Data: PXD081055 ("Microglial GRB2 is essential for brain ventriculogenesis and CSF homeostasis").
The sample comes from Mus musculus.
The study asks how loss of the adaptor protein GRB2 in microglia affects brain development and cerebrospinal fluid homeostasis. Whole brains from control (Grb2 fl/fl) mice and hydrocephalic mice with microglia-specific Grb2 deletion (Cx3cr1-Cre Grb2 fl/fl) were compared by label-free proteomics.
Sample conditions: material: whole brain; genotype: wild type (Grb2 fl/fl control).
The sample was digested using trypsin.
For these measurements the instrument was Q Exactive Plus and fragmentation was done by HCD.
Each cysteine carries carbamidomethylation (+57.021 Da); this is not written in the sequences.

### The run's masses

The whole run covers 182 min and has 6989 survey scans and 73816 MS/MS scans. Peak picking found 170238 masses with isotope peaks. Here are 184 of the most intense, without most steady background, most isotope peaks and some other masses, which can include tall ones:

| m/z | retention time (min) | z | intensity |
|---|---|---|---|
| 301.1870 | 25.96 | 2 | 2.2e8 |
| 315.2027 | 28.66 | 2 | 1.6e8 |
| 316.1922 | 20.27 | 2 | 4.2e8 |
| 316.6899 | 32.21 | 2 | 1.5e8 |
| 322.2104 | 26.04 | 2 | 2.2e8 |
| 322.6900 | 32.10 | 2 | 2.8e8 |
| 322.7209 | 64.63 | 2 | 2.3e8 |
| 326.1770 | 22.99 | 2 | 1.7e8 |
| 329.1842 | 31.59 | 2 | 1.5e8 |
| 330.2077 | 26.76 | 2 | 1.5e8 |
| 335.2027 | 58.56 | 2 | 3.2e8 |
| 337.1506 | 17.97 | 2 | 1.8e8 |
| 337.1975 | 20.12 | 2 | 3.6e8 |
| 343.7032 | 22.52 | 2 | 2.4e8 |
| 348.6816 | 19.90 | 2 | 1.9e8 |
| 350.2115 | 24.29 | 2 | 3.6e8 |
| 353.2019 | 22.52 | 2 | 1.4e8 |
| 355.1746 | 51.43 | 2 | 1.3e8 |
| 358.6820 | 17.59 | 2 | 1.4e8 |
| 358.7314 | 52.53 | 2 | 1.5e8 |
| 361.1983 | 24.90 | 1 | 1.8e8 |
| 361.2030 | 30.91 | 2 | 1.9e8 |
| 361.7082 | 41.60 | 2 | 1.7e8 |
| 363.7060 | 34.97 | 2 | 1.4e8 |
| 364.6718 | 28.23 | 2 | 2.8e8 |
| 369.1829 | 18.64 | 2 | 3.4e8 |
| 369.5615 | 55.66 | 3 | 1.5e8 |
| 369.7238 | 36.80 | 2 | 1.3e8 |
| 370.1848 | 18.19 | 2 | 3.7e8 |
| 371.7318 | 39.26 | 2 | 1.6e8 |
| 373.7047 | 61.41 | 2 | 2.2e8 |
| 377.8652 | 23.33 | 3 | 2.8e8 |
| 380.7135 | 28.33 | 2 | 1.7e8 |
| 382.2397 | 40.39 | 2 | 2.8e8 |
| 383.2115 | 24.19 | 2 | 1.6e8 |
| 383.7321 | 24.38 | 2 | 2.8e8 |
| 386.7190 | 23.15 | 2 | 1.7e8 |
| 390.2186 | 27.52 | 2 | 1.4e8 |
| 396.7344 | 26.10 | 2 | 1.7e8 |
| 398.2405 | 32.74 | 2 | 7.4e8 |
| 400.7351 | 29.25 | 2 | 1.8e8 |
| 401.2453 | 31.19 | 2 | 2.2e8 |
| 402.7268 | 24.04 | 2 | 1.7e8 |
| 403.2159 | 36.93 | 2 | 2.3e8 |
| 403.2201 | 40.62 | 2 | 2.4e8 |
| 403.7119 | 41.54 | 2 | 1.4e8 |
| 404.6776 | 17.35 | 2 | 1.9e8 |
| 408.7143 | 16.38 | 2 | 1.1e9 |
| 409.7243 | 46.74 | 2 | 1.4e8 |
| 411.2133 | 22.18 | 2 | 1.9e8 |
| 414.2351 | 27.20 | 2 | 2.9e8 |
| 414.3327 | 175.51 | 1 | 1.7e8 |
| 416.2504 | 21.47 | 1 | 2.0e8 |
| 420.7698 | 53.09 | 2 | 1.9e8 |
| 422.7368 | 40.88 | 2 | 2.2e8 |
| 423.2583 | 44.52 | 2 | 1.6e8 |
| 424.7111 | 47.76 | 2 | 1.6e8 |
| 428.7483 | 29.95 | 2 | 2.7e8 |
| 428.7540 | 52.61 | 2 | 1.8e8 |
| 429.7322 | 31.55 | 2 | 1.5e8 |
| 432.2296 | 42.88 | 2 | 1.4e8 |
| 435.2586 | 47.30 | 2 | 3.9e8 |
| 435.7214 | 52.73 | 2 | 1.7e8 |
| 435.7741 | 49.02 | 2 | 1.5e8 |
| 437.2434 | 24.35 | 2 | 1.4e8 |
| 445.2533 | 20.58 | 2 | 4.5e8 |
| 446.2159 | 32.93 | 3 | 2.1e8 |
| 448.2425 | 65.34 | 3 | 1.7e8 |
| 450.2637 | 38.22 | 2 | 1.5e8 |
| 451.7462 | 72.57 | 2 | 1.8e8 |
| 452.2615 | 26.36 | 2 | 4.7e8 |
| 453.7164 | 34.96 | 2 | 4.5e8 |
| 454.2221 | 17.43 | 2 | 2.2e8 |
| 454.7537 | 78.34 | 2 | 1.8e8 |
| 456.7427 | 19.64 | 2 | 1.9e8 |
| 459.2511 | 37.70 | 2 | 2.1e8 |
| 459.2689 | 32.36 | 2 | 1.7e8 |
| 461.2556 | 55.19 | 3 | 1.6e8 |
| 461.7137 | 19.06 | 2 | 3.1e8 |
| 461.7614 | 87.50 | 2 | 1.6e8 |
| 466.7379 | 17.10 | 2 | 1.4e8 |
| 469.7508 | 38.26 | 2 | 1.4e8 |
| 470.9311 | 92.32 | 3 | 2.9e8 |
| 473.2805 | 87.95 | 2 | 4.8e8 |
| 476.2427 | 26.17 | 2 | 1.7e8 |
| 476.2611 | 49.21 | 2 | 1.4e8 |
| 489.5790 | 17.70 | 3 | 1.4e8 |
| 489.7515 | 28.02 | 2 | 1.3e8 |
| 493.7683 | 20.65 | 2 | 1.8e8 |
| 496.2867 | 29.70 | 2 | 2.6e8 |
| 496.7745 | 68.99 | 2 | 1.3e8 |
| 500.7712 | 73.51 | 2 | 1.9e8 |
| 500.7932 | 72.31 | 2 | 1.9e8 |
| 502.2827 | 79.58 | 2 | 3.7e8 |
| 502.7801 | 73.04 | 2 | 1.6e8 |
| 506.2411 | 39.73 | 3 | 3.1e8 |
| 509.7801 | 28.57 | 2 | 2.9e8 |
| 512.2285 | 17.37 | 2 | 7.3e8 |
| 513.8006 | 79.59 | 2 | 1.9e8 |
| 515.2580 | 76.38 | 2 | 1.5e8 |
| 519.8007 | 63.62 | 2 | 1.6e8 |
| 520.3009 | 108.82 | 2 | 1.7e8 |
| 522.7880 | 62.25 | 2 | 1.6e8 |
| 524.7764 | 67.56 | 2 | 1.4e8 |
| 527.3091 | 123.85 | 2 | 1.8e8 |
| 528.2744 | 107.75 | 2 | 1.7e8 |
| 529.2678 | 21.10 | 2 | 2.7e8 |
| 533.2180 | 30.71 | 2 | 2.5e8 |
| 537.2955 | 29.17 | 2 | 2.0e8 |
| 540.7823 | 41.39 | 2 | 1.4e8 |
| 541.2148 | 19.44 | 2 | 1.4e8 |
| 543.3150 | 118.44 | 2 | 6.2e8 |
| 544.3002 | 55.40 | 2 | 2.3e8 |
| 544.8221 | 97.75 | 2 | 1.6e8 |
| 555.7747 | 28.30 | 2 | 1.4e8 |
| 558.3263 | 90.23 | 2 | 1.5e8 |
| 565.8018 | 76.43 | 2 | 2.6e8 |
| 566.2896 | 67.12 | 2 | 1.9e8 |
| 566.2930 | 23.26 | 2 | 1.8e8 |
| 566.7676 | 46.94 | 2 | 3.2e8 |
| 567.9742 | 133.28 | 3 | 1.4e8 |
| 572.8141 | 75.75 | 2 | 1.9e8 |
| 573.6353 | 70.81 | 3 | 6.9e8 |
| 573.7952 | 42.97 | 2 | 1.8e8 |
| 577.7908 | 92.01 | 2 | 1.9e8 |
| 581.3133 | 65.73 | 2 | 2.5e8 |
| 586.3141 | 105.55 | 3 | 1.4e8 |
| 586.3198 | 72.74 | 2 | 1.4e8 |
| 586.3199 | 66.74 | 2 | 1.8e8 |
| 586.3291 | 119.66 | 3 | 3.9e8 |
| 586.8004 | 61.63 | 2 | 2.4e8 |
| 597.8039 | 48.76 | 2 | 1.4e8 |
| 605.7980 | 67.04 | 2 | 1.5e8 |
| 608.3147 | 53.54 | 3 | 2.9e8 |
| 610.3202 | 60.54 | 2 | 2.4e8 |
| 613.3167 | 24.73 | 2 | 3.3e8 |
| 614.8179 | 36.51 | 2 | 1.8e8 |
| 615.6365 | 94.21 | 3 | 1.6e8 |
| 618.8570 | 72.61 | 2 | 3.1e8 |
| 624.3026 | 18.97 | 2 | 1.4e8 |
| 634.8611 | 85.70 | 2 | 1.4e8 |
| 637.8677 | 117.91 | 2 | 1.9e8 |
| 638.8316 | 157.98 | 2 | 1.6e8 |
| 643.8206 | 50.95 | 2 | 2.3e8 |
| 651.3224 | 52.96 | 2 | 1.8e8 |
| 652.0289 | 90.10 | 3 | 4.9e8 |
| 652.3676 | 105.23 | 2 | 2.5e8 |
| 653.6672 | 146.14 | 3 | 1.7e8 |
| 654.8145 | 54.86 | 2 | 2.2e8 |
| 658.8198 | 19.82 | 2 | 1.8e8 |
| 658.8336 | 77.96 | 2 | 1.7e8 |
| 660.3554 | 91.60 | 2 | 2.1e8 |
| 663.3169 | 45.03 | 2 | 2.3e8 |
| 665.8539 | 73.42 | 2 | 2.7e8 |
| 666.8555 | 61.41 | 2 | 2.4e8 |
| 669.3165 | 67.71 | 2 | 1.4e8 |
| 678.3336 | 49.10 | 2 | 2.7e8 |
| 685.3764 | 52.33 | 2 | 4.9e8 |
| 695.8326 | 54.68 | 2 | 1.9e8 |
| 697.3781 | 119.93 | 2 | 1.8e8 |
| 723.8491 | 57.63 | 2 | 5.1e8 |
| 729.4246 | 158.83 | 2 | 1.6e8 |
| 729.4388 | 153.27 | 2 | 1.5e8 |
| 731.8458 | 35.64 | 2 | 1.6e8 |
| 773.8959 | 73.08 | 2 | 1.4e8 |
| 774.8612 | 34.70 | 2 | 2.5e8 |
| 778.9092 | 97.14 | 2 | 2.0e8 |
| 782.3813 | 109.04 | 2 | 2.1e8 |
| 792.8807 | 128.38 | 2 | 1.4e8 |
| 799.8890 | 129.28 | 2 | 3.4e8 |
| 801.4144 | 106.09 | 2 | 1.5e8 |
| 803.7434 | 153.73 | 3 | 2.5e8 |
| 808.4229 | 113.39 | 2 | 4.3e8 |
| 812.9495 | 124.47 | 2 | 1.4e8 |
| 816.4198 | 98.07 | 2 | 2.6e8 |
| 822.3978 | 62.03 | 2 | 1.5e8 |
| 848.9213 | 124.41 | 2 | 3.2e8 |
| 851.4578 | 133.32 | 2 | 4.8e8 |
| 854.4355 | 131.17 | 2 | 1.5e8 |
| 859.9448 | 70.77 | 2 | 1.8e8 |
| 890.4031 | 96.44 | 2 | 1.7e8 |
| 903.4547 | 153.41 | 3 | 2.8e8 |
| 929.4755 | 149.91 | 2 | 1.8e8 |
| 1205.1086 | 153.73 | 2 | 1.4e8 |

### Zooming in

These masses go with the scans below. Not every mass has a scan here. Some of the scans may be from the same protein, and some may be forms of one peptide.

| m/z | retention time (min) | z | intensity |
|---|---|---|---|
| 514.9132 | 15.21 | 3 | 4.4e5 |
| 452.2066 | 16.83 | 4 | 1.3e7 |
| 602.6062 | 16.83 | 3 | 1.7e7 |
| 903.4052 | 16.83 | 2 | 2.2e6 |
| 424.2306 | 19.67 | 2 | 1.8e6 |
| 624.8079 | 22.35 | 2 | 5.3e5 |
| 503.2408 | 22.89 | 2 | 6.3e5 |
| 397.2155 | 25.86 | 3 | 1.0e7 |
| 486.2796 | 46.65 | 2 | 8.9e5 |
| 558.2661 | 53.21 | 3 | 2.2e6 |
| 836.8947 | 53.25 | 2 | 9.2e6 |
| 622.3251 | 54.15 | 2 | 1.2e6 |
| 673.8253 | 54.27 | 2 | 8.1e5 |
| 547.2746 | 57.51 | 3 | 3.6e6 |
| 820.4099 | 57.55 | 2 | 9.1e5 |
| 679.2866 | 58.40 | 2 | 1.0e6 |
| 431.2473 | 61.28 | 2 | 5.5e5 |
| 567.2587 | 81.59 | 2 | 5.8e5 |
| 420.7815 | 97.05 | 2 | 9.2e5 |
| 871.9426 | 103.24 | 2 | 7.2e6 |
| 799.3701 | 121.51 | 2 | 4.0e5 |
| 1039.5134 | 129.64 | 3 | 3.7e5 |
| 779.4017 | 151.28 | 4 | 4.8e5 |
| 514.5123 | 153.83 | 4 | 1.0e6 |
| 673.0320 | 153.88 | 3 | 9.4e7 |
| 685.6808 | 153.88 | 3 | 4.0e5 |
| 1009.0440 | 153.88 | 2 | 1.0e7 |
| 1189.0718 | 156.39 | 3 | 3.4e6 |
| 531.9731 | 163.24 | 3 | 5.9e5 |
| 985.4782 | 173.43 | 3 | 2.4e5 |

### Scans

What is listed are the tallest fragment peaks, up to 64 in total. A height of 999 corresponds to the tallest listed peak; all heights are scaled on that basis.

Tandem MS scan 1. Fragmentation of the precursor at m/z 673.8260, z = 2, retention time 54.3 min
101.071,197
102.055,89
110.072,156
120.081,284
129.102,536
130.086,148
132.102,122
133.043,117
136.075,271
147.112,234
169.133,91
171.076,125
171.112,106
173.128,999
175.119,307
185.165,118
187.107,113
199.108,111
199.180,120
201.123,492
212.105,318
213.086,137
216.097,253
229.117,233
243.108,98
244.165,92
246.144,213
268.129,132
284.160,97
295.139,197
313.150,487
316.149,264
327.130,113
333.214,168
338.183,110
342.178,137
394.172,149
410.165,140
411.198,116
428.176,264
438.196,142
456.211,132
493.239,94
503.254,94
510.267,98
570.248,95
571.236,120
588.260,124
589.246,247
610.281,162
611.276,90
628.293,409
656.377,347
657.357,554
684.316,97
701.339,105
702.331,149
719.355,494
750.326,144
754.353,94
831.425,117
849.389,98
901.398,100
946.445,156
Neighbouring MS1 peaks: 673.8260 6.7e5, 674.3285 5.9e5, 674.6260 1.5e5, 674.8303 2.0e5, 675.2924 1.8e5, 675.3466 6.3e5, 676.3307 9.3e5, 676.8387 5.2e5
Fragment matches: {"y_1": 132.102, "a_2": 173.128, "b_2": 201.123, "y_2-NH3": 229.117, "y_2": 246.144, "internal-PNT-H2O": 295.139, "internal-PNT": 313.150, "b_3": 316.149, "internal-DPN": 327.130, "internal-DPNT": 428.176, "internal-PTSSTN": 588.260, "b_6-H2O": 610.281, "b_6": 628.293, "y_7-H2O": 701.339, "y_7-NH3": 702.331, "y_7": 719.355}
Best hit: TVDPNTPTSSTNL (confidence 90%)
From: Palmitoyl thioesterase CPT1C (Cpt1c, Q8BGD5)

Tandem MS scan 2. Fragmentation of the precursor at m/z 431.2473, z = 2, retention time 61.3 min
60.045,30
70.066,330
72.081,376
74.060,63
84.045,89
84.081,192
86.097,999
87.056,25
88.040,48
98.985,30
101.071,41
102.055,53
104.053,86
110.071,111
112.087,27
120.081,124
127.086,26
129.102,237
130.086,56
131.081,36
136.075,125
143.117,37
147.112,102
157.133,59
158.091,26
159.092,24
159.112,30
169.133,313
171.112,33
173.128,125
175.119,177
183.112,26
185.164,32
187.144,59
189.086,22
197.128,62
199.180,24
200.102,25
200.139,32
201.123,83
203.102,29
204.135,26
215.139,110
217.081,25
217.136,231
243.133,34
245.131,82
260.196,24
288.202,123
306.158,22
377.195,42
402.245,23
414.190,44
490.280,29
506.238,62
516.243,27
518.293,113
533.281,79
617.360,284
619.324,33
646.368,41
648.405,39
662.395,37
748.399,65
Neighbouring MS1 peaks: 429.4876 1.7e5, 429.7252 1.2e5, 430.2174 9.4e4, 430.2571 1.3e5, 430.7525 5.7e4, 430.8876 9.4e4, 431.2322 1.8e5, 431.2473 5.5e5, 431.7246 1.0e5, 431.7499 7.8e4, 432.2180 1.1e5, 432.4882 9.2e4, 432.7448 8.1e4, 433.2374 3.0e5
Fragment matches: {"V immonium": 72.081, "T immonium": 74.060, "E-H2O immonium": 84.045, "L/I immonium": 86.097, "E immonium": 102.055, "M immonium": 104.053, "R-NH3 immonium": 112.087, "y_1-NH3": 158.091, "internal-VT-CO": 173.128, "y_1": 175.119, "internal-VT-H2O": 183.112, "internal-VT": 201.123, "internal-EI-CO": 215.139, "a_2": 217.136, "internal-EI": 243.133, "b_2": 245.131, "y_2": 288.202, "y_4": 518.293, "y_5": 617.360, "y_6": 748.399}
Best hit: LMVTEIR (confidence 95%)
From: WD repeat and FYVE domain-containing protein 3 (Wdfy3, Q6VNB8)

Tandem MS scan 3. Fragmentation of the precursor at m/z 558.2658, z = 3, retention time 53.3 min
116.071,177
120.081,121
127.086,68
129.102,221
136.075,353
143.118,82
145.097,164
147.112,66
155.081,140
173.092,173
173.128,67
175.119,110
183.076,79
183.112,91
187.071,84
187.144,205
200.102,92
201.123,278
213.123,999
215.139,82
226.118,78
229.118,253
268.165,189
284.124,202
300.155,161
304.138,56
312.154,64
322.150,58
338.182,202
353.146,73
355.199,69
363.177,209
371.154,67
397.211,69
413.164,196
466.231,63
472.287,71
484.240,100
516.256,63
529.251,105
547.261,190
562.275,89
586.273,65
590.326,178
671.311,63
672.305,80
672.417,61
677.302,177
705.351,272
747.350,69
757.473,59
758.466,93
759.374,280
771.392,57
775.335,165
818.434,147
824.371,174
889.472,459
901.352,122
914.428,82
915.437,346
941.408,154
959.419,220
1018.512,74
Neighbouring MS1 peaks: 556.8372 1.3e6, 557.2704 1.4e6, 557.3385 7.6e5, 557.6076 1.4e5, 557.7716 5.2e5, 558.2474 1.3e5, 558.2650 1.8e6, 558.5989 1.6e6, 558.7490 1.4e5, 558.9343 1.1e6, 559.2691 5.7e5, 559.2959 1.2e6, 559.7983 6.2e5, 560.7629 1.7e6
Fragment matches: {"y_1": 116.071, "a_2": 145.097, "b_2-H2O": 155.081, "b_2": 173.092, "y_2": 213.123, "b_3-H2O": 268.165, "internal-EPG": 284.124, "y_3": 300.155, "internal-HPS-H2O": 304.138, "internal-HPS": 322.150, "b_4-H2O": 355.199, "internal-PQH": 363.177, "internal-SEPG": 371.154, "y_4": 397.211, "internal-EPGE": 413.164, "b_5-H2O": 484.240, "y_5-H2O": 516.256, "internal-PQHPS": 547.261, "y_11²⁺": 586.273, "y_7": 759.374}
Best hit: ATLSEPGEEPQHPSPP (confidence 90%)
From: Protein phosphatase 1 regulatory subunit 1B (Ppp1r1b, Q60829)

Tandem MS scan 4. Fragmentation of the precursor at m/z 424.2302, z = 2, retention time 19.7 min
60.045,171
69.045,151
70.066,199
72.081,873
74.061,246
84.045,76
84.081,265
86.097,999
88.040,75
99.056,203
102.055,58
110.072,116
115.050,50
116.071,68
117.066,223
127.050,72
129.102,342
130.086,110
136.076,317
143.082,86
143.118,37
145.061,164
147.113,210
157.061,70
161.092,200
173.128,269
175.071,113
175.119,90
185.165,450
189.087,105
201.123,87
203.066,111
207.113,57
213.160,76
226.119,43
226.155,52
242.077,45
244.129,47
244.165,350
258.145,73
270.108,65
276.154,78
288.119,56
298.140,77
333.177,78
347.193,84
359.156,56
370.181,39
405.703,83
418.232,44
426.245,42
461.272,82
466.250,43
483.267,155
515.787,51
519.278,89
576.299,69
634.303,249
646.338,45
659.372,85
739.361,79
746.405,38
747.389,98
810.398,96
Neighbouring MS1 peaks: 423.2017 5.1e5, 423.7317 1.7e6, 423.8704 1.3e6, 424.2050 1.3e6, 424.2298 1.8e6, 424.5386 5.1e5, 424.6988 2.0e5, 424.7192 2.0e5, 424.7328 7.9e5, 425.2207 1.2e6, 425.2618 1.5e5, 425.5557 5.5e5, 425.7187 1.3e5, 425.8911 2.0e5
Fragment matches: {"V immonium": 72.081, "T immonium": 74.061, "E-H2O immonium": 84.045, "K-NH3 immonium": 84.081, "L/I immonium": 86.097, "D immonium": 88.040, "E immonium": 102.055, "y_1-H2O": 129.102, "y_1-NH3": 130.086, "y_1": 147.113, "a_2": 185.165, "b_2": 213.160, "internal-TAA-H2O": 226.119, "internal-TAA": 244.129, "y_2-H2O": 258.145, "internal-DTA-H2O": 270.108, "y_2": 276.154, "internal-DTA": 288.119, "y_3": 347.193, "internal-DTAA": 359.156, "y_4": 418.232, "y_5": 519.278, "y_6": 634.303, "y_7": 747.389}
Best hit: VLDTAAEK with an M+1 precursor (confidence 90%)

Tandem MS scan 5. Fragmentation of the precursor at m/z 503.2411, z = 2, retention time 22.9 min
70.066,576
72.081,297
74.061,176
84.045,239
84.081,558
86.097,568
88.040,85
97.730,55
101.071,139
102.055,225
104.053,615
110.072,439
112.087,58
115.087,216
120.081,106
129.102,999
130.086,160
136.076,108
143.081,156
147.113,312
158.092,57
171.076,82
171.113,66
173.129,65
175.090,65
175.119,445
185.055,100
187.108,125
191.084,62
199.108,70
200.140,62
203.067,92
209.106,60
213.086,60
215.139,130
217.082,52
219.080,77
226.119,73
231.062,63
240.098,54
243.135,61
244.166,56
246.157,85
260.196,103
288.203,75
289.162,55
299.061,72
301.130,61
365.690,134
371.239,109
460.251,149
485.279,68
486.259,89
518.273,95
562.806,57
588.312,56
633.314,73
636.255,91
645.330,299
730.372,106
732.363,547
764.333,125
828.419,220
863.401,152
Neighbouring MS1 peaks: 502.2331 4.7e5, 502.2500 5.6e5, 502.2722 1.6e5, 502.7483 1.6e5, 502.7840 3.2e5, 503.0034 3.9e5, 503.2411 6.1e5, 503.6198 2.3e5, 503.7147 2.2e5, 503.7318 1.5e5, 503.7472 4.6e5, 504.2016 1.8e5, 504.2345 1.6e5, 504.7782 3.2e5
Fragment matches: {"Q-NH3 immonium": 84.045, "L/I immonium": 86.097, "D immonium": 88.040, "Q immonium": 101.071, "M immonium": 104.053, "R-NH3 immonium": 112.087, "a_2": 115.087, "b_2": 143.081, "y_1-NH3": 158.092, "y_1": 175.119, "y_4": 460.251, "y_5": 588.312, "y_6": 645.330, "y_7": 732.363, "y_8": 863.401}
Best hit: AAMSGQGIDR (confidence 99%)
From: Palmitoyl thioesterase CPT1C (Cpt1c, Q8BGD5)

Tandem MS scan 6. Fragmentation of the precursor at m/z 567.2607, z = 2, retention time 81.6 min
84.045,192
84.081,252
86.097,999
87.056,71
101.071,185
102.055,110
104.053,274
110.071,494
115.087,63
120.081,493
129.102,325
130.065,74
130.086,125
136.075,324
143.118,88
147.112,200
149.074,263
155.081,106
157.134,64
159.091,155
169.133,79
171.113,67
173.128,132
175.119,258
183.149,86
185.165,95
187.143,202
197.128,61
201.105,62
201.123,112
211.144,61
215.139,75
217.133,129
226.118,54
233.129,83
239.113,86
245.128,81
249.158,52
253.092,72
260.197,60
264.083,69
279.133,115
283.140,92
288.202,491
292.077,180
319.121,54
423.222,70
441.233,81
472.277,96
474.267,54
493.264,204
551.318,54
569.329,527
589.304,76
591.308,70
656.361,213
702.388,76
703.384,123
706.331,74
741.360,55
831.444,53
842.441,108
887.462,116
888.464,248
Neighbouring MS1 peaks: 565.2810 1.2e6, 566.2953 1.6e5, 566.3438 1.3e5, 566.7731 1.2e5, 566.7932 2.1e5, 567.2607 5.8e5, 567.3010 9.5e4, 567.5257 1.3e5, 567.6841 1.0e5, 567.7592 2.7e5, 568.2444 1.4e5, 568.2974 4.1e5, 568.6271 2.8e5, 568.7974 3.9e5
Fragment matches: {"K-NH3 immonium": 84.081, "L/I immonium": 86.097, "M immonium": 104.053, "y_1-H2O": 129.102, "y_1-NH3": 130.086, "y_1": 147.112, "W immonium": 159.091, "a_2": 264.083, "b_2": 292.077, "internal-PPLD": 423.222, "y_4": 472.277, "y_5-H2O": 551.318, "y_5": 569.329, "y_6": 656.361, "y_7": 842.441}
Best hit: MCWSPPLDK (confidence 99%)
From: Glutaminase kidney isoform, mitochondrial (Gls, D3Z7P3)

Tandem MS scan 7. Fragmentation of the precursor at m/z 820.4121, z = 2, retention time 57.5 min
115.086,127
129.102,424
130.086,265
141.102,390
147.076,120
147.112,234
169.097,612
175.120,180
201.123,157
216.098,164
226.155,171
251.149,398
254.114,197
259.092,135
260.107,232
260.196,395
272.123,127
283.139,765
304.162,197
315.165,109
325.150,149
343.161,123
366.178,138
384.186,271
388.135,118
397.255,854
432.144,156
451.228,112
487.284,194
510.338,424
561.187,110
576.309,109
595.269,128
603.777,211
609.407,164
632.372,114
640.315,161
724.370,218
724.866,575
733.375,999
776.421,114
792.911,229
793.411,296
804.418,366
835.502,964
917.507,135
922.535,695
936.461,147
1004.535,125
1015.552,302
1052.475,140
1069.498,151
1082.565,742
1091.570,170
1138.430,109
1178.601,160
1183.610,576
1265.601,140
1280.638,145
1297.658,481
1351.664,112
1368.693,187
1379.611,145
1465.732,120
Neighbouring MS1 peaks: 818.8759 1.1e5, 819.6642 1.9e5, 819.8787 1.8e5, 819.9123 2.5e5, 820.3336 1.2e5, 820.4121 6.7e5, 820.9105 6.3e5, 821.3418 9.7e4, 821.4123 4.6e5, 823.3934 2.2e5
Fragment matches: {"y_1-H2O": 129.102, "y_1-NH3": 130.086, "internal-PA-CO": 141.102, "a_2": 147.076, "y_1": 147.112, "internal-PA": 169.097, "internal-NT": 216.098, "internal-IH": 251.149, "b_3-H2O": 254.114, "y_2": 260.196, "b_3": 272.123, "internal-PAN": 283.139, "a_4": 315.165, "b_4-H2O": 325.150, "b_4": 343.161, "internal-PANT": 384.186, "y_3": 397.255, "y_4": 510.338, "internal-PEVIH": 576.309, "y_5": 609.407, "y_13-H2O²⁺": 724.370, "y_13-NH3²⁺": 724.866, "y_13²⁺": 733.375, "y_7": 835.502, "y_8": 922.535, "y_9": 1082.565, "y_10": 1183.610, "y_11-NH3": 1280.638, "y_11": 1297.658, "y_12-NH3": 1351.664, "y_12": 1368.693, "y_13": 1465.732}
Best hit: SSPANTCSPEVIHLK (confidence 99%)
From: Diacylglycerol kinase beta (Dgkb, Q6NS52)
Probably co-isolated: SGDNSSSSLGDVVTGTR (2+), giving y_1 175.120, y_6 632.372, y_8 804.418, y_9 917.507, y_10 1004.535, y_11 1091.570, y_12 1178.601

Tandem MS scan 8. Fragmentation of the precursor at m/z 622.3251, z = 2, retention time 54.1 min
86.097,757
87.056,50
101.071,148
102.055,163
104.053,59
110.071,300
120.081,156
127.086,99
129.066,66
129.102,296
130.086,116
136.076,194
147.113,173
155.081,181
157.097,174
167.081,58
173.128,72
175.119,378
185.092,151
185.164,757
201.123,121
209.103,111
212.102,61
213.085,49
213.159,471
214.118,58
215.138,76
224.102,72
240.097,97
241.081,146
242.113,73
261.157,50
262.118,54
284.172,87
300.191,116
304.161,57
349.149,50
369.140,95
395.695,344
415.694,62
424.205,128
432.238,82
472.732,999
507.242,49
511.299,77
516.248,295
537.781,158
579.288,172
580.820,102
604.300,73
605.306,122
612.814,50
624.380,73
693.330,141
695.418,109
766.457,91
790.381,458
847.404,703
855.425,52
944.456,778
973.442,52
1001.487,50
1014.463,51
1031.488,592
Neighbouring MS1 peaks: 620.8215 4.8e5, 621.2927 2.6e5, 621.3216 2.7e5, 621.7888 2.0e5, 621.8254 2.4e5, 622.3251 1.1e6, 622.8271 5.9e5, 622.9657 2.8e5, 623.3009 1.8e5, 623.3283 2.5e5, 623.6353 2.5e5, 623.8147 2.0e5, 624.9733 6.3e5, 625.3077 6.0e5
Fragment matches: {"L/I immonium": 86.097, "N immonium": 87.056, "Q immonium": 101.071, "E immonium": 102.055, "F immonium": 120.081, "internal-PG-CO": 127.086, "internal-PG": 155.081, "internal-SP-CO": 157.097, "internal-SP-H2O": 167.081, "internal-IS-CO": 173.128, "y_1": 175.119, "internal-SP": 185.092, "a_2": 185.164, "internal-IS": 201.123, "internal-PN": 212.102, "b_2": 213.159, "internal-SPG-H2O": 224.102, "internal-SPG": 242.113, "internal-NF": 262.118, "b_3": 300.191, "y_2": 304.161, "y_6²⁺": 395.695, "y_7-NH3²⁺": 415.694, "y_7²⁺": 424.205, "y_8²⁺": 472.732, "y_9-H2O²⁺": 507.242, "y_9²⁺": 516.248, "y_4": 579.288, "y_5": 693.330, "y_6": 790.381, "y_7": 847.404, "y_8": 944.456, "y_9-NH3": 1014.463, "y_9": 1031.488}
Best hit: VISPGPNFQER (confidence 99%)
From: Palmdelphin (Palmd, Q9JHU2)

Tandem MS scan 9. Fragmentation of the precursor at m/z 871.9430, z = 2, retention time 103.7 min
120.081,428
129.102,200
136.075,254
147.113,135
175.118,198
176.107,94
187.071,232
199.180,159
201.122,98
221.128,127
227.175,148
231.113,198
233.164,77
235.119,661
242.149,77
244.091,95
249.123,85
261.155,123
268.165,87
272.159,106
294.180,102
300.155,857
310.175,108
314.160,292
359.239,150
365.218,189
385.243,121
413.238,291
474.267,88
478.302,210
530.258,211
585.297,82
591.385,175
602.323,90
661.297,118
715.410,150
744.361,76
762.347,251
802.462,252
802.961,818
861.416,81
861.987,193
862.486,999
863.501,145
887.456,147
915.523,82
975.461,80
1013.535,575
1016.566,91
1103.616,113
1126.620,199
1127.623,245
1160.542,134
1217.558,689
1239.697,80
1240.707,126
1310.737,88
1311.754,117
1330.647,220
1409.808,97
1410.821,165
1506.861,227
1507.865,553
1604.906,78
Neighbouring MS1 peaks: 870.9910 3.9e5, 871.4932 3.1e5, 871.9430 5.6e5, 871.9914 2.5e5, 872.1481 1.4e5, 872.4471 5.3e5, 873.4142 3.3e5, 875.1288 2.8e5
Fragment matches: {"y_1-H2O": 129.102, "Y immonium": 136.075, "y_1": 147.113, "b_2": 187.071, "a_3": 272.159, "b_3": 300.155, "y_2": 310.175, "a_4": 385.243, "b_4": 413.238, "y_4": 530.258, "y_5": 661.297, "y_6": 762.347, "y_7": 861.416, "y_8": 975.461, "y_10": 1160.542, "y_11": 1217.558, "y_12": 1330.647}
Best hit: GEILIGGQNVTMGYYK (confidence 99%)
From: Fatty acid CoA ligase Acsl3 (Acsl3, Q9CZW4)

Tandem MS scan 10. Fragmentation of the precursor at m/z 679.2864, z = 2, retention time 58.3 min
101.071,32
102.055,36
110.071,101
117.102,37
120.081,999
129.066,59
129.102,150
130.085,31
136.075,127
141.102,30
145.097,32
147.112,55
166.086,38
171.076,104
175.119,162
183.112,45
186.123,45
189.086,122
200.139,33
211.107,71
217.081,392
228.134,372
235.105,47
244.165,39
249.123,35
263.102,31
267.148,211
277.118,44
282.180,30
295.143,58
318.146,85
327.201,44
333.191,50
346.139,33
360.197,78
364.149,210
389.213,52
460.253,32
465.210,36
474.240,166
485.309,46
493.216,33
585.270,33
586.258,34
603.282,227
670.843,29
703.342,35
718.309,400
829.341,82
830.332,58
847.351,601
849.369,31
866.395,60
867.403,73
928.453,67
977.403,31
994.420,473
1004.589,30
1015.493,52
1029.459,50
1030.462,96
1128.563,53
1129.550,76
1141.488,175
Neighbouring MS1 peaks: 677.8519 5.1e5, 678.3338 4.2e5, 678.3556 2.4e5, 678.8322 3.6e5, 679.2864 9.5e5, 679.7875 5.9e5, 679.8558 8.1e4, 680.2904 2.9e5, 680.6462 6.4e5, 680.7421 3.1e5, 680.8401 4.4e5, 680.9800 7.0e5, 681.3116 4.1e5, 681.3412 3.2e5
Fragment matches: {"Q immonium": 101.071, "E immonium": 102.055, "F immonium": 120.081, "y_1": 175.119, "a_2": 189.086, "b_2": 217.081, "internal-DF-CO": 235.105, "internal-FE-CO": 249.123, "internal-DF": 263.102, "internal-FF-CO": 267.148, "internal-FE": 277.118, "internal-FF": 295.143, "b_3-H2O": 346.139, "y_3": 360.197, "b_3": 364.149, "y_4": 474.240, "y_5-H2O": 585.270, "y_5-NH3": 586.258, "y_5": 603.282, "y_6": 718.309, "y_7-H2O": 829.341, "y_7-NH3": 830.332, "y_7": 847.351, "y_8": 994.420, "y_9": 1141.488}
Best hit: TDFFEDENGQR (confidence 99%)
From: Fatty acid CoA ligase Acsl3 (Acsl3, Q9CZW4)

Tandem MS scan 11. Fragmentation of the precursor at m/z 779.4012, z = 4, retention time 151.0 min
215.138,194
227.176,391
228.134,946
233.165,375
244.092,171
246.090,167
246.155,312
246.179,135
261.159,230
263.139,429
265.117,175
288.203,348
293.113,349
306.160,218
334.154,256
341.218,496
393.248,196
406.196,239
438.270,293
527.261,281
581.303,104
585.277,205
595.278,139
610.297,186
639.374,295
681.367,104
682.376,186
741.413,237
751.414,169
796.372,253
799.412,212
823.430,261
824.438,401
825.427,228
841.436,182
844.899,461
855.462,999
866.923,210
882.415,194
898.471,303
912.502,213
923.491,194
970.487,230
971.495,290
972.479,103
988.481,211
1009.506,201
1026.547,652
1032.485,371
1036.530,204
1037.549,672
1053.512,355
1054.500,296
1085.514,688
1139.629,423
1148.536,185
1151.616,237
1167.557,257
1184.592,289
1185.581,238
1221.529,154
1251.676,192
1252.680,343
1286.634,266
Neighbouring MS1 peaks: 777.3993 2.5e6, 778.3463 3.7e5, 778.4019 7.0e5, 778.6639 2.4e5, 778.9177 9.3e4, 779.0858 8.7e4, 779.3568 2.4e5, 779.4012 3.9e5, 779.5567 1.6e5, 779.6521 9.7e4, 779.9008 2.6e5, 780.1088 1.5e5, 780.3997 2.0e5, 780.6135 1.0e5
Fragment matches: {"b_2": 228.134, "y_2": 246.179, "b_3": 341.218, "y_3": 393.248, "y_15-H2O²⁺": 844.899, "y_7": 855.462, "y_16²⁺": 882.415, "y_8": 970.487, "y_18²⁺": 988.481, "b_9": 1026.547, "y_9": 1085.514, "b_10": 1139.629, "y_10-NH3": 1167.557, "y_10": 1184.592}
Best hit: NIILEEGKEILVGDVGQTVDDPYTTFVK with a sodium ion in place of a proton (+21.982 Da) (unlocalised) (confidence 40%)
From: Cofilin-1 (Cfl1, P18760), if the peptide is right

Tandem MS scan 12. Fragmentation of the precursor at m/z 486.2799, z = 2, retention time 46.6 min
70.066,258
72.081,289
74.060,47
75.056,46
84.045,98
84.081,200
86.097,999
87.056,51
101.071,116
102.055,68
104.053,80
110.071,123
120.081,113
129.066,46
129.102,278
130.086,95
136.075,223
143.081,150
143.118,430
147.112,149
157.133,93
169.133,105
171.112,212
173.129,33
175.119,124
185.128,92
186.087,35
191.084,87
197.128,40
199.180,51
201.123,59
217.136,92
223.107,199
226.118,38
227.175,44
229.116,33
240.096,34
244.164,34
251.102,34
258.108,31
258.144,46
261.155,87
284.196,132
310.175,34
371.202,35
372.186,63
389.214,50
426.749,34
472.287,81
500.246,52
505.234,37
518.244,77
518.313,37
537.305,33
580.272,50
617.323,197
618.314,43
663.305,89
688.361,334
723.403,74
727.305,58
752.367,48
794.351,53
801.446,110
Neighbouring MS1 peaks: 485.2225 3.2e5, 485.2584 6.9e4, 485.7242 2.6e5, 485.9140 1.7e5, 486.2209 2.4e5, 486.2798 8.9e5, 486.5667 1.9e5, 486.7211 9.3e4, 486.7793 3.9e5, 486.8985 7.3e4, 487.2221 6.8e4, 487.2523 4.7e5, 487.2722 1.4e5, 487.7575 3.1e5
Fragment matches: {"V immonium": 72.081, "E-H2O immonium": 84.045, "K-NH3 immonium": 84.081, "L/I immonium": 86.097, "N immonium": 87.056, "Q immonium": 101.071, "E immonium": 102.055, "y_1-H2O": 129.102, "y_1-NH3": 130.086, "a_2": 143.118, "y_1": 147.112, "internal-LA-CO": 157.133, "b_2": 171.112, "internal-LA": 185.128, "internal-IL-CO": 199.180, "internal-VE-CO": 201.123, "internal-IL": 227.175, "internal-VE": 229.116, "internal-EQ-H2O": 240.096, "internal-EQ": 258.108, "y_2": 261.155, "b_3": 284.196, "y_3-H2O": 371.202, "y_3-NH3": 372.186, "y_3": 389.214, "y_4-H2O": 500.246, "y_5": 617.323, "y_6": 688.361, "y_7": 801.446}
Best hit: GILAVEQNK (confidence 99%)
From: WD repeat and FYVE domain-containing protein 3 (Wdfy3, Q6VNB8)

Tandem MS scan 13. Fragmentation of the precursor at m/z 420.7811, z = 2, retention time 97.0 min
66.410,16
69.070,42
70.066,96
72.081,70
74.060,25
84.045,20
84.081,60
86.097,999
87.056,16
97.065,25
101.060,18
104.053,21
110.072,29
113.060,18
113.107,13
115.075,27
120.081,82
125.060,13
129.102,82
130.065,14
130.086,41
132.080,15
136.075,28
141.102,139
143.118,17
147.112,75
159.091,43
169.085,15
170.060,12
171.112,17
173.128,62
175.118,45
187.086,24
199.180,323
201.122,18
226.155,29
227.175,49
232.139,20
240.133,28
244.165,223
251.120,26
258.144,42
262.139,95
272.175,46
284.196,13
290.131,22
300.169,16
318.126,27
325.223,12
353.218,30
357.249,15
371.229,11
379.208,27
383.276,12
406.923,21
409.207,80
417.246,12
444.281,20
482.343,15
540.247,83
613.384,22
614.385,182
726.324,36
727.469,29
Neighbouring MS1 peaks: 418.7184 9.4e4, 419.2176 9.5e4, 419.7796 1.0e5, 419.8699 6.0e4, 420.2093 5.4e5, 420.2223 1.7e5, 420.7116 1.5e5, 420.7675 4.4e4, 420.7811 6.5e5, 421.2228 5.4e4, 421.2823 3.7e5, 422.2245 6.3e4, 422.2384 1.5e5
Fragment matches: {"P immonium": 70.066, "K-NH3 immonium": 84.081, "L/I immonium": 86.097, "y_1-H2O": 129.102, "y_1-NH3": 130.086, "internal-IG-CO": 143.118, "y_1": 147.112, "internal-IG": 171.112, "internal-IS-CO": 173.128, "a_2": 199.180, "internal-IS": 201.122, "y_2-H2O": 226.155, "b_2": 227.175, "internal-GIS-H2O": 240.133, "y_2": 244.165, "internal-GIS": 258.144, "b_3": 284.196, "y_3": 357.249, "internal-IGIS": 371.229, "y_4": 444.281, "y_6": 614.385, "y_7": 727.469}
Best hit: LIGISLPK (confidence 99%)
From: Receptor-type tyrosine-protein phosphatase eta (Ptprj, Q64455)

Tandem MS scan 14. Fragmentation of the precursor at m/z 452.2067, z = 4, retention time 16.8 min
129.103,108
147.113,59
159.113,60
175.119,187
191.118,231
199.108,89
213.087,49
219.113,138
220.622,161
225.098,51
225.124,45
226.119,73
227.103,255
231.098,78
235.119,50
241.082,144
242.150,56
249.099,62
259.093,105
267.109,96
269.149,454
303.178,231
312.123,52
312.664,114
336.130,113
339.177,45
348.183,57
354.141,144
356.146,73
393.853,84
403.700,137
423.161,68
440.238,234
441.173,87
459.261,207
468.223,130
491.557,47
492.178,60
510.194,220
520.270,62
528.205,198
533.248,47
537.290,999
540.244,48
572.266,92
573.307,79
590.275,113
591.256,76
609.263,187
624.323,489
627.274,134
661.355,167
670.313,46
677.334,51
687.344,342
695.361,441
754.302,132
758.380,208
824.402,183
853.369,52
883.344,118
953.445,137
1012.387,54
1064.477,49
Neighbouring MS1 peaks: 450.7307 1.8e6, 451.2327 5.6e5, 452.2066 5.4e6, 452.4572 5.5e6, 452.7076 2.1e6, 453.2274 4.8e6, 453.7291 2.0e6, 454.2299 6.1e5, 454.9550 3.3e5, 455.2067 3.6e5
Fragment matches: {"a_2": 159.113, "y_1": 175.119, "internal-PE-CO": 199.108, "y_3²⁺": 220.622, "internal-HS": 225.098, "internal-PE": 227.103, "internal-EE-CO": 231.098, "internal-PH": 235.119, "internal-EE-H2O": 241.082, "internal-EH-H2O": 249.099, "internal-EE": 259.093, "internal-EH": 267.109, "y_4²⁺": 269.149, "y_2": 303.178, "y_5²⁺": 312.664, "internal-SEH-H2O": 336.130, "y_6-H2O²⁺": 339.177, "y_6²⁺": 348.183, "internal-SEH": 354.141, "internal-PEE": 356.146, "y_10³⁺": 393.853, "y_7-H2O²⁺": 403.700, "y_3": 440.238, "internal-SEHS": 441.173, "y_8-H2O²⁺": 468.223, "y_4": 537.290, "b_5": 540.244, "y_10²⁺": 590.275, "b_6-H2O": 609.263, "y_5": 624.323, "b_6": 627.274, "y_6": 695.361, "y_7": 824.402, "b_8": 853.369, "y_8": 953.445, "y_9-H2O": 1064.477}
Best hit: VSEHSSPEEEASPHQR (confidence 99%)
From: Protein phosphatase 1 regulatory subunit 1B (Ppp1r1b, Q60829)

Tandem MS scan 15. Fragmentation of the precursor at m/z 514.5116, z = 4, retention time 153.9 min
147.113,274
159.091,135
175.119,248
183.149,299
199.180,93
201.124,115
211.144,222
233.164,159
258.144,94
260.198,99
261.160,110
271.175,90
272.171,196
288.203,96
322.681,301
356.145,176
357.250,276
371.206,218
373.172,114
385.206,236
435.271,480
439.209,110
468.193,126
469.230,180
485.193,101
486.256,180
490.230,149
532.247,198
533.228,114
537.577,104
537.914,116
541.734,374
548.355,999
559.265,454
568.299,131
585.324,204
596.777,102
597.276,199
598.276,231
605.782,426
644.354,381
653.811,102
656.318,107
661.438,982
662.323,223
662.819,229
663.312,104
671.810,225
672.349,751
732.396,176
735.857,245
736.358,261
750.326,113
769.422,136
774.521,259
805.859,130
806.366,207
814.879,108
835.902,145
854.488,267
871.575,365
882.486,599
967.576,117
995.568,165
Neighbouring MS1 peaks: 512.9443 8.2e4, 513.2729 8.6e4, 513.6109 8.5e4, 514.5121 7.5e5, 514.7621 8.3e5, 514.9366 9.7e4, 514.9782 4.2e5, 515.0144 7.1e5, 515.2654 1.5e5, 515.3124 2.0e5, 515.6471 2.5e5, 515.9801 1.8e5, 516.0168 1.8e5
Fragment matches: {"y_1": 147.113, "W immonium": 159.091, "b_2": 258.144, "y_2": 260.198, "b_3-NH3": 356.145, "y_3": 357.250, "b_3": 373.172, "y_8²⁺": 439.209, "b_4-NH3": 469.230, "b_4": 486.256, "y_9²⁺": 532.247, "b_5-NH3": 568.299, "b_5": 585.324, "y_10-H2O²⁺": 596.777, "y_10-NH3²⁺": 597.276, "y_10²⁺": 605.782, "y_11-NH3²⁺": 653.811, "y_11²⁺": 662.323, "y_11²⁺ iso1": 662.819, "b_6": 732.396, "y_12²⁺": 735.857, "y_12²⁺ iso1": 736.358, "b_13-NH3²⁺": 805.859, "y_7": 806.366}
Best hit: KEDLVFIFWAPENAPLK with a calcium ion in place of two protons (+37.947 Da); the site is not settled (confidence 90%)
From: Cofilin-1 (Cfl1, P18760)

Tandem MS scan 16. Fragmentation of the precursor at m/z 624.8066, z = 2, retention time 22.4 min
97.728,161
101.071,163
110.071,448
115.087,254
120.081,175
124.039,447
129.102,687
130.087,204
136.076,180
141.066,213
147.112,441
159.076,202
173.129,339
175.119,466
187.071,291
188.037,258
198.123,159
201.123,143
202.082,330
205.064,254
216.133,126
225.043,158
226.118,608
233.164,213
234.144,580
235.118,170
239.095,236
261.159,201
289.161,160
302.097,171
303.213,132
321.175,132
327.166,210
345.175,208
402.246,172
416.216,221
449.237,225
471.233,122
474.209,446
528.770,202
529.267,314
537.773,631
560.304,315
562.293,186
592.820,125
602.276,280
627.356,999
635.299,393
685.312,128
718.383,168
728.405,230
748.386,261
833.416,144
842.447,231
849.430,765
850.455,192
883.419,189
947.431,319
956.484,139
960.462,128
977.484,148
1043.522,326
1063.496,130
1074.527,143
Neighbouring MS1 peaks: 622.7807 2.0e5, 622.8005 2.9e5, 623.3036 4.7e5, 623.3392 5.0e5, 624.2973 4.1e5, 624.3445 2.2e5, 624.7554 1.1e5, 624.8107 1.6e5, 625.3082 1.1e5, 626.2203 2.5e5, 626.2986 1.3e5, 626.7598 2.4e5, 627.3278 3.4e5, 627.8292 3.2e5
Fragment matches: {"Q immonium": 101.071, "y_1-H2O": 129.102, "y_1-NH3": 130.087, "y_1": 147.112, "y_2-H2O": 216.133, "y_2": 234.144, "y_3": 321.175, "internal-PQT": 327.166, "y_8-H2O²⁺": 416.216, "y_4": 449.237, "y_10-H2O²⁺": 528.770, "y_10-NH3²⁺": 529.267, "y_10²⁺": 537.773, "y_6": 635.299, "y_7": 748.386, "y_8": 849.430, "y_9-NH3": 960.462, "y_9": 977.484, "y_10": 1074.527}
Best hit: SSPQTLADQSSK (confidence 99%)
From: Fatty acid CoA ligase Acsl3 (Acsl3, Q9CZW4)

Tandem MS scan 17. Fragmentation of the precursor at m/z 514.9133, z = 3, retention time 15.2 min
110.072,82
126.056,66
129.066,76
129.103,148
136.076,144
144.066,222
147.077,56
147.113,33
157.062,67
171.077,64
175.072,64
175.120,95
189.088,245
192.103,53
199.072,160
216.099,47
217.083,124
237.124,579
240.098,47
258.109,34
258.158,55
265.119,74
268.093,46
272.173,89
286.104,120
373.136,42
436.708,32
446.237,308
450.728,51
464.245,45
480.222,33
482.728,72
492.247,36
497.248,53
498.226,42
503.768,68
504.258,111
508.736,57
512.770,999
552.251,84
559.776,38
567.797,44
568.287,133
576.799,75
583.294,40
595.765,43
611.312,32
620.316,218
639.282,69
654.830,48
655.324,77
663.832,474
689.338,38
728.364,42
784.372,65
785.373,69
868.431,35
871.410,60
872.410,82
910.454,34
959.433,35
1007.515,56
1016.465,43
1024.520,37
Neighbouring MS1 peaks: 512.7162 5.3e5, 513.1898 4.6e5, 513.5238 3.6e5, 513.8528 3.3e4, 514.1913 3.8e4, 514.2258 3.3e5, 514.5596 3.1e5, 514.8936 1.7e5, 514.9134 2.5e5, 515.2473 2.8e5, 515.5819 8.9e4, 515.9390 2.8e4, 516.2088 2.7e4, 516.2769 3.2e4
Fragment matches: {"H immonium": 110.072, "internal-SS-CO": 147.077, "internal-SS-H2O": 157.062, "internal-SS": 175.072, "y_1": 175.120, "a_2": 189.088, "b_2-H2O": 199.072, "internal-SQ": 216.099, "b_2": 217.083, "y_2": 272.173, "b_3-H2O": 286.104, "b_4-H2O": 373.136, "y_8²⁺": 464.245, "y_9-H2O²⁺": 503.768, "y_9-NH3²⁺": 504.258, "y_9²⁺": 512.770, "y_10-H2O²⁺": 567.797, "y_10-NH3²⁺": 568.287, "y_10²⁺": 576.799, "y_11-H2O²⁺": 611.312, "y_11²⁺": 620.316, "y_12-H2O²⁺": 654.830, "y_12-NH3²⁺": 655.324, "y_12²⁺": 663.832, "y_8-NH3": 910.454, "y_9-NH3": 1007.515}
Best hit: DTSSQPSSTSHRPR (confidence 99%)
From: WD repeat and FYVE domain-containing protein 3 (Wdfy3, Q6VNB8)
Probably co-isolated: TYSSSGSSGGSHPSSR (3+), giving b_2 265.119, y_4 446.237, y_5 583.294, y_8 784.372, y_9 871.410

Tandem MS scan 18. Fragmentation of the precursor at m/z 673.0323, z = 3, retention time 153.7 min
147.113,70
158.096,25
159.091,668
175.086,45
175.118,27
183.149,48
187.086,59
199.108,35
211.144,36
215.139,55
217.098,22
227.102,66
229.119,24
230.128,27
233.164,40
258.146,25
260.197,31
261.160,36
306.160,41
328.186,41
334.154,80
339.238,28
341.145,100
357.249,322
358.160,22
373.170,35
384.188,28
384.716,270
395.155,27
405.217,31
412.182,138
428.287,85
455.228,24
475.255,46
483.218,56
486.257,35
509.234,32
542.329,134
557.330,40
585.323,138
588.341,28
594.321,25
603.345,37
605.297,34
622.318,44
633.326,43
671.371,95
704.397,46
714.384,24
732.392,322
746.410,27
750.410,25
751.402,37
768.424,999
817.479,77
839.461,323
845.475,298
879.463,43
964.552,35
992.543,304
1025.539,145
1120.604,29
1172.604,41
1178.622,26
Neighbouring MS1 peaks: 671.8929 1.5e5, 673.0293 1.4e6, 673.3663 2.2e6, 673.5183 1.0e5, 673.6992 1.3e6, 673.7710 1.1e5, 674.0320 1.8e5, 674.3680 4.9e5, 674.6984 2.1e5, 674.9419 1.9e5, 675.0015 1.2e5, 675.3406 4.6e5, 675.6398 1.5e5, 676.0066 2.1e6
Against scan 15, the neutral mass is about 37.94 Da lighter. Recurring here: scan 15's b_2, b_3, b_4, b_5, b_6, y_1, y_2 and y_3. Moved by the same mass: scan 15's y_7 to 768.424.
Fragment matches: {"y_1": 147.113, "W immonium": 159.091, "internal-PL-CO": 183.149, "internal-PE-CO": 199.108, "internal-PL": 211.144, "internal-PE": 227.102, "internal-DL": 229.119, "internal-FI-CO": 233.164, "b_2": 258.146, "y_2": 260.197, "internal-FI": 261.160, "internal-FW-CO": 306.160, "internal-DLV": 328.186, "internal-FW": 334.154, "y_3-H2O": 339.238, "internal-PEN": 341.145, "y_3": 357.249, "internal-EDL": 358.160, "b_3": 373.170, "y_7²⁺": 384.716, "internal-APEN": 412.182, "y_4": 428.287, "internal-DLVF": 475.255, "b_4": 486.257, "internal-PENAP": 509.234, "y_5": 542.329, "a_5": 557.330, "b_5": 585.323, "internal-PENAPL": 622.318, "y_6": 671.371, "a_6": 704.397, "b_6-H2O": 714.384, "b_6": 732.392, "y_7-H2O": 750.410, "y_7-NH3": 751.402, "y_7": 768.424, "a_7": 817.479, "y_8": 839.461, "b_7": 845.475, "a_8": 964.552, "b_8": 992.543, "y_9": 1025.539, "y_10": 1172.604, "b_9": 1178.622}
Best hit: KEDLVFIFWAPENAPLK (confidence 99%)
From: Cofilin-1 (Cfl1, P18760)

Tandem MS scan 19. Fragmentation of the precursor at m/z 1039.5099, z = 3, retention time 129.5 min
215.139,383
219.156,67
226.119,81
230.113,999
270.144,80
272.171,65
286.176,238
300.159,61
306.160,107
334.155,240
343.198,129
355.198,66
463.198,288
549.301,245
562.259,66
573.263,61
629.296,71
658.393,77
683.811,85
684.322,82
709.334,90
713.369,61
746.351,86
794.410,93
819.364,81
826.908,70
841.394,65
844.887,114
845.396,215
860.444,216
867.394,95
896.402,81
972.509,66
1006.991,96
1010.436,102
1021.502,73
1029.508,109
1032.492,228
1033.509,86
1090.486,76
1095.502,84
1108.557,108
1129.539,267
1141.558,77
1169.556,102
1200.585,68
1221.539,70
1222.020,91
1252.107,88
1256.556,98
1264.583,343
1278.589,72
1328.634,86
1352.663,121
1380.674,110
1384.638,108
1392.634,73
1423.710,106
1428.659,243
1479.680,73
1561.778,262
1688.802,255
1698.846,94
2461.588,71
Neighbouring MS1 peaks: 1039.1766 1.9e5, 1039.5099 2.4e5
Fragment matches: {"b_2": 215.139, "b_3": 286.176, "y_7": 794.410, "b_16²⁺": 826.908, "y_19²⁺": 1029.508, "prec-H2O³⁺": 1033.509, "y_21²⁺": 1129.539, "b_12-NH3": 1141.558, "y_23²⁺": 1252.107, "y_26²⁺": 1380.674, "y_15": 1561.778, "y_16": 1698.846}
Best hit: TLAAGSINMAEVMQ(deam)HPSEGGQVLSLCSSIK (confidence 70%); or TLAAGSIN(deam)MAEVMQHPSEGGQVLSLCSSIK (confidence 5%)
From: Phosphofurin acidic cluster sorting protein 2 (Pacs2, Q3V3Q7), if the peptide is right

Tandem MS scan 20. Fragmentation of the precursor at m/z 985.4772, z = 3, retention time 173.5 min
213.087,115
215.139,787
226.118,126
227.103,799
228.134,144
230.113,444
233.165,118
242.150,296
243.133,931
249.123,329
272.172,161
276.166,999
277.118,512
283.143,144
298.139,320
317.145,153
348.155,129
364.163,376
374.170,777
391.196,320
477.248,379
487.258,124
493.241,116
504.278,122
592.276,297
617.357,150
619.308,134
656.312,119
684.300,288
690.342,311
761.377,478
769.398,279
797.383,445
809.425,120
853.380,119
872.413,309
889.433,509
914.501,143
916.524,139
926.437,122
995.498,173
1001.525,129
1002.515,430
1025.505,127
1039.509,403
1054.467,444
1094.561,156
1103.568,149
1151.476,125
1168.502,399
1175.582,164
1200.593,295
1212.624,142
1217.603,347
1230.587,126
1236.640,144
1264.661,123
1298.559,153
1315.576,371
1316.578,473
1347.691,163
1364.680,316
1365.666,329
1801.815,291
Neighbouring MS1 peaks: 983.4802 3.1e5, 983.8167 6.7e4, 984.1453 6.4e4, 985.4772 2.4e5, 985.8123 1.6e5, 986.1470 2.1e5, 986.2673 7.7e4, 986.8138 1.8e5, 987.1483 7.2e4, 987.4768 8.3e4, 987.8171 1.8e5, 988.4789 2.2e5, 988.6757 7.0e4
Fragment matches: {"a_2": 215.139, "b_2": 243.133, "y_3": 364.163, "internal-PEF": 374.170, "y_4": 477.248, "y_5": 592.276, "internal-PEFFY": 684.300, "internal-PEFFYL": 797.383, "y_7": 853.380, "b_8": 1039.509, "y_9": 1054.467, "y_10-NH3": 1151.476, "y_10": 1168.502, "y_11": 1315.576, "y_11 iso1": 1316.578, "y_15": 1801.815}
Best hit: ELIPEFFYLPEFLFNSNNFDLGCK with an M+1 precursor (confidence 90%)
From: WD repeat and FYVE domain-containing protein 3 (Wdfy3, Q6VNB8)

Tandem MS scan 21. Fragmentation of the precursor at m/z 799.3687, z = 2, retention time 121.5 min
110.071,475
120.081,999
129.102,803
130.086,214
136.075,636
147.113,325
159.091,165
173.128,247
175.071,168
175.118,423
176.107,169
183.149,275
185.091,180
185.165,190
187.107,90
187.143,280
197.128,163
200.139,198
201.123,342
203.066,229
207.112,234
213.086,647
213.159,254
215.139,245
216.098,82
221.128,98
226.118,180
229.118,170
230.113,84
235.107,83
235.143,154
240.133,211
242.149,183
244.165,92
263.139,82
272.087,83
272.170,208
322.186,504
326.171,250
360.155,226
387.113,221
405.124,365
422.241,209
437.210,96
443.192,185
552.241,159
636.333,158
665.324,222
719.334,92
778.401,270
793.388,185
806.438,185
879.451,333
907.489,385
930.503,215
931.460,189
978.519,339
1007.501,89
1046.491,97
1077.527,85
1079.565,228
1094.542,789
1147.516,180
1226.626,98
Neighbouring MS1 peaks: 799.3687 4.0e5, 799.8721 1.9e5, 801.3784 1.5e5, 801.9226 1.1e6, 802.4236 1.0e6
Fragment matches: {"F immonium": 120.081, "a_2": 175.071, "y_1": 175.118, "b_2": 203.066, "b_3-H2O": 272.087, "y_2": 322.186, "b_4-H2O": 387.113, "b_4": 405.124, "y_3": 437.210, "y_4": 552.241, "y_5": 665.324, "y_6": 778.401, "y_7": 879.451, "y_8": 1007.501, "b_10": 1046.491, "y_9-NH3": 1077.527, "y_9": 1094.542}
Best hit: DSSDVSQTLLDDFR (confidence 99%)
From: WD repeat and FYVE domain-containing protein 3 (Wdfy3, Q6VNB8)

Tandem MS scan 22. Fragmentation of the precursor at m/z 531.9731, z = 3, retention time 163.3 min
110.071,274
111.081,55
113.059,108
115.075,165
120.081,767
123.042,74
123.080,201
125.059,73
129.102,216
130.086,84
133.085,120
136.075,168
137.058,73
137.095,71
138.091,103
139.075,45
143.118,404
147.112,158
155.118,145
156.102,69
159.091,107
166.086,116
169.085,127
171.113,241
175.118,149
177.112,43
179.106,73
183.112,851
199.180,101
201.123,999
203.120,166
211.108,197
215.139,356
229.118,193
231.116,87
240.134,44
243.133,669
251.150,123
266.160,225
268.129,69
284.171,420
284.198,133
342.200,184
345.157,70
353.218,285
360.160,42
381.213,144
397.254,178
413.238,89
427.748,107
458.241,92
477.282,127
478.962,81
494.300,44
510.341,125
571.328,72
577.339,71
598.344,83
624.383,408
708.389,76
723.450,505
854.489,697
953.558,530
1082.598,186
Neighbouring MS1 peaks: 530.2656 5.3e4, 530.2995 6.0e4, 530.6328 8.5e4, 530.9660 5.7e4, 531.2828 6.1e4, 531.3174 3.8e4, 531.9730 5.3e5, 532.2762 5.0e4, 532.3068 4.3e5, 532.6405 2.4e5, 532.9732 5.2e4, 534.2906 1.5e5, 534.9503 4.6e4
Fragment matches: {"H immonium": 110.071, "y_1-H2O": 129.102, "y_1-NH3": 130.086, "internal-GL-CO": 143.118, "y_1": 147.112, "internal-GL": 171.113, "a_2": 201.123, "internal-VM-CO": 203.120, "b_2-H2O": 211.108, "internal-LE-CO": 215.139, "b_2": 229.118, "internal-VM": 231.116, "internal-LE": 243.133, "internal-LH": 251.150, "y_2-H2O": 266.160, "b_3-H2O": 268.129, "y_2": 284.171, "internal-GLL": 284.198, "internal-LEV": 342.200, "internal-MVN": 345.157, "internal-EVM": 360.160, "b_4-H2O": 381.213, "y_3": 397.254, "internal-GLLE": 413.238, "y_7²⁺": 427.748, "internal-MVNL": 458.241, "y_8²⁺": 477.282, "b_5-H2O": 494.300, "y_4": 510.341, "y_10²⁺": 598.344, "y_5": 624.383, "y_6": 723.450, "y_7": 854.489, "y_8": 953.558, "y_9": 1082.598}
Best hit: EVGLLEVMVNLLHK (confidence 99%)
From: WD repeat and FYVE domain-containing protein 3 (Wdfy3, Q6VNB8)

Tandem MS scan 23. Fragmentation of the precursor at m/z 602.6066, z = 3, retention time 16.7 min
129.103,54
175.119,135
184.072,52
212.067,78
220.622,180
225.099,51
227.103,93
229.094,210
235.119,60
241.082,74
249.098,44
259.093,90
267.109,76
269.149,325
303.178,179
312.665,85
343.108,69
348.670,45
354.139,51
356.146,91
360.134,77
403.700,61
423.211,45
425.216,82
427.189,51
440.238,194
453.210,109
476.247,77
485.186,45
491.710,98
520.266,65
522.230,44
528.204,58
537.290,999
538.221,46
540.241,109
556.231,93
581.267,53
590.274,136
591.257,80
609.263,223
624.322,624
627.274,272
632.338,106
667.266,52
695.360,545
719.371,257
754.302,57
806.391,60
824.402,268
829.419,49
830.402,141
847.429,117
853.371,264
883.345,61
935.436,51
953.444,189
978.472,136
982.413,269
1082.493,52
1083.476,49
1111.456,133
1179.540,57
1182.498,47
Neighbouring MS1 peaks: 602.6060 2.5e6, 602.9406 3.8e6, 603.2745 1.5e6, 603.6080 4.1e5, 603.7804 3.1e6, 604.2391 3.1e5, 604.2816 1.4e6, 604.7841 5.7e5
The same neutral mass as scan 14, in a different charge state and at about the same time. Recurring here: that scan's y_4, y_4²⁺, y_5, y_5²⁺, y_6, y_7, y_8 and y_10²⁺.
Fragment matches: {"y_1": 175.119, "y_3²⁺": 220.622, "internal-HS": 225.099, "internal-PE": 227.103, "internal-PH": 235.119, "internal-EE-H2O": 241.082, "internal-EH-H2O": 249.098, "internal-EE": 259.093, "internal-EH": 267.109, "y_4²⁺": 269.149, "y_2": 303.178, "y_5²⁺": 312.665, "internal-SEH": 354.139, "internal-PEE": 356.146, "y_7-H2O²⁺": 403.700, "y_3-NH3": 423.211, "a_4": 425.216, "b_8²⁺": 427.189, "y_3": 440.238, "b_4": 453.210, "internal-PEEE": 485.186, "b_9²⁺": 491.710, "y_4-NH3": 520.266, "b_5-H2O": 522.230, "y_4": 537.290, "b_5": 540.241, "b_10²⁺": 556.231, "y_10-H2O²⁺": 581.267, "y_10²⁺": 590.274, "b_6-H2O": 609.263, "y_5": 624.322, "b_6": 627.274, "y_6": 695.360, "y_7-H2O": 806.391, "y_7": 824.402, "b_8": 853.371, "y_8-H2O": 935.436, "y_8": 953.444, "b_9": 982.413, "y_9": 1082.493, "b_10": 1111.456, "y_10": 1179.540, "b_11": 1182.498}
Best hit: VSEHSSPEEEASPHQR (confidence 99%)
From: Protein phosphatase 1 regulatory subunit 1B (Ppp1r1b, Q60829)

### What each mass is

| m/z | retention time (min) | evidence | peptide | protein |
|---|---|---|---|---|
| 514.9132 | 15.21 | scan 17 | DTSSQPSSTSHRPR | Wdfy3 |
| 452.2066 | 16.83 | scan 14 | VSEHSSPEEEASPHQR | Ppp1r1b |
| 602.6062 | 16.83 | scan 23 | VSEHSSPEEEASPHQR | Ppp1r1b |
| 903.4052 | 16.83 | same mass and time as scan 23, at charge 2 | VSEHSSPEEEASPHQR | Ppp1r1b |
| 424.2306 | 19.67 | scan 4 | VLDTAAEK with an M+1 precursor | - |
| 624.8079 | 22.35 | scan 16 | SSPQTLADQSSK | Acsl3 |
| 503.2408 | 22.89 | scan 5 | AAMSGQGIDR | Cpt1c |
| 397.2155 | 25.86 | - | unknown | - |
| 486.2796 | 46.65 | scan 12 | GILAVEQNK | Wdfy3 |
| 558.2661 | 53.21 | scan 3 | ATLSEPGEEPQHPSPP | Ppp1r1b |
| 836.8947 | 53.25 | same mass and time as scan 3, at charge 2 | ATLSEPGEEPQHPSPP | Ppp1r1b |
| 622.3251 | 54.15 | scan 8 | VISPGPNFQER | Palmd |
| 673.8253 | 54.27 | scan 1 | TVDPNTPTSSTNL | Cpt1c |
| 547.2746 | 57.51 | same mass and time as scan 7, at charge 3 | SSPANTCSPEVIHLK | Dgkb |
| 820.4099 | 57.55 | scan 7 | SSPANTCSPEVIHLK | Dgkb |
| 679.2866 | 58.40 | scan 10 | TDFFEDENGQR | Acsl3 |
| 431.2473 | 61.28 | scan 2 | LMVTEIR | Wdfy3 |
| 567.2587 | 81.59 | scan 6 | MCWSPPLDK | Gls |
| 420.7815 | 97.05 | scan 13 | LIGISLPK | Ptprj |
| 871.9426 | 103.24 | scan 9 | GEILIGGQNVTMGYYK | Acsl3 |
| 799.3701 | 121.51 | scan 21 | DSSDVSQTLLDDFR | Wdfy3 |
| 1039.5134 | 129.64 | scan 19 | TLAAGSINMAEVMQ(deam)HPSEGGQVLSLCSSIK (uncertain) | Pacs2, if the peptide is right |
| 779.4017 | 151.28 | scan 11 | NIILEEGKEILVGDVGQTVDDPYTTFVK + a sodium ion in place of a proton (+21.982 Da) (site open) (only a guess) | Cfl1, if the peptide is right |
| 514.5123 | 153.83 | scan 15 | KEDLVFIFWAPENAPLK with a calcium ion in place of two protons (+37.947 Da); the site is not settled | Cfl1 |
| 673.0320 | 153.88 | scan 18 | KEDLVFIFWAPENAPLK | Cfl1 |
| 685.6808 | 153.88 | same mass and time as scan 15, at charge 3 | KEDLVFIFWAPENAPLK with a calcium ion in place of two protons (+37.947 Da); the site is not settled | Cfl1 |
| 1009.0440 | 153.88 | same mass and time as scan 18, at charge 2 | KEDLVFIFWAPENAPLK | Cfl1 |
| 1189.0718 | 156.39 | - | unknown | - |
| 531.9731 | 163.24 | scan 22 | EVGLLEVMVNLLHK | Wdfy3 |
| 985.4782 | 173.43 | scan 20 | ELIPEFFYLPEFLFNSNNFDLGCK with an M+1 precursor | Wdfy3 |

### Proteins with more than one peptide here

- Scans 1 and 5: 2 peptides of Palmitoyl thioesterase CPT1C (Cpt1c, Q8BGD5). These scans cover residues 641-650 and 786-798 of its 798 residues.
- Scans 2, 12, 17, 20, 21 and 22: 6 peptides of WD repeat and FYVE domain-containing protein 3 (Wdfy3, Q6VNB8). These scans cover residues 87-93, 292-305, 502-515, 2827-2850, 3013-3021 and 3281-3294 of its 3508 residues.
- Scans 3, 14 and 23: 2 peptides of Protein phosphatase 1 regulatory subunit 1B (Ppp1r1b, Q60829). These scans cover residues 41-56 and 179-194 of its 194 residues.
- Scans 9, 10 and 16: 3 peptides of Fatty acid CoA ligase Acsl3 (Acsl3, Q9CZW4). These scans cover residues 352-363, 526-541 and 548-558 of its 720 residues.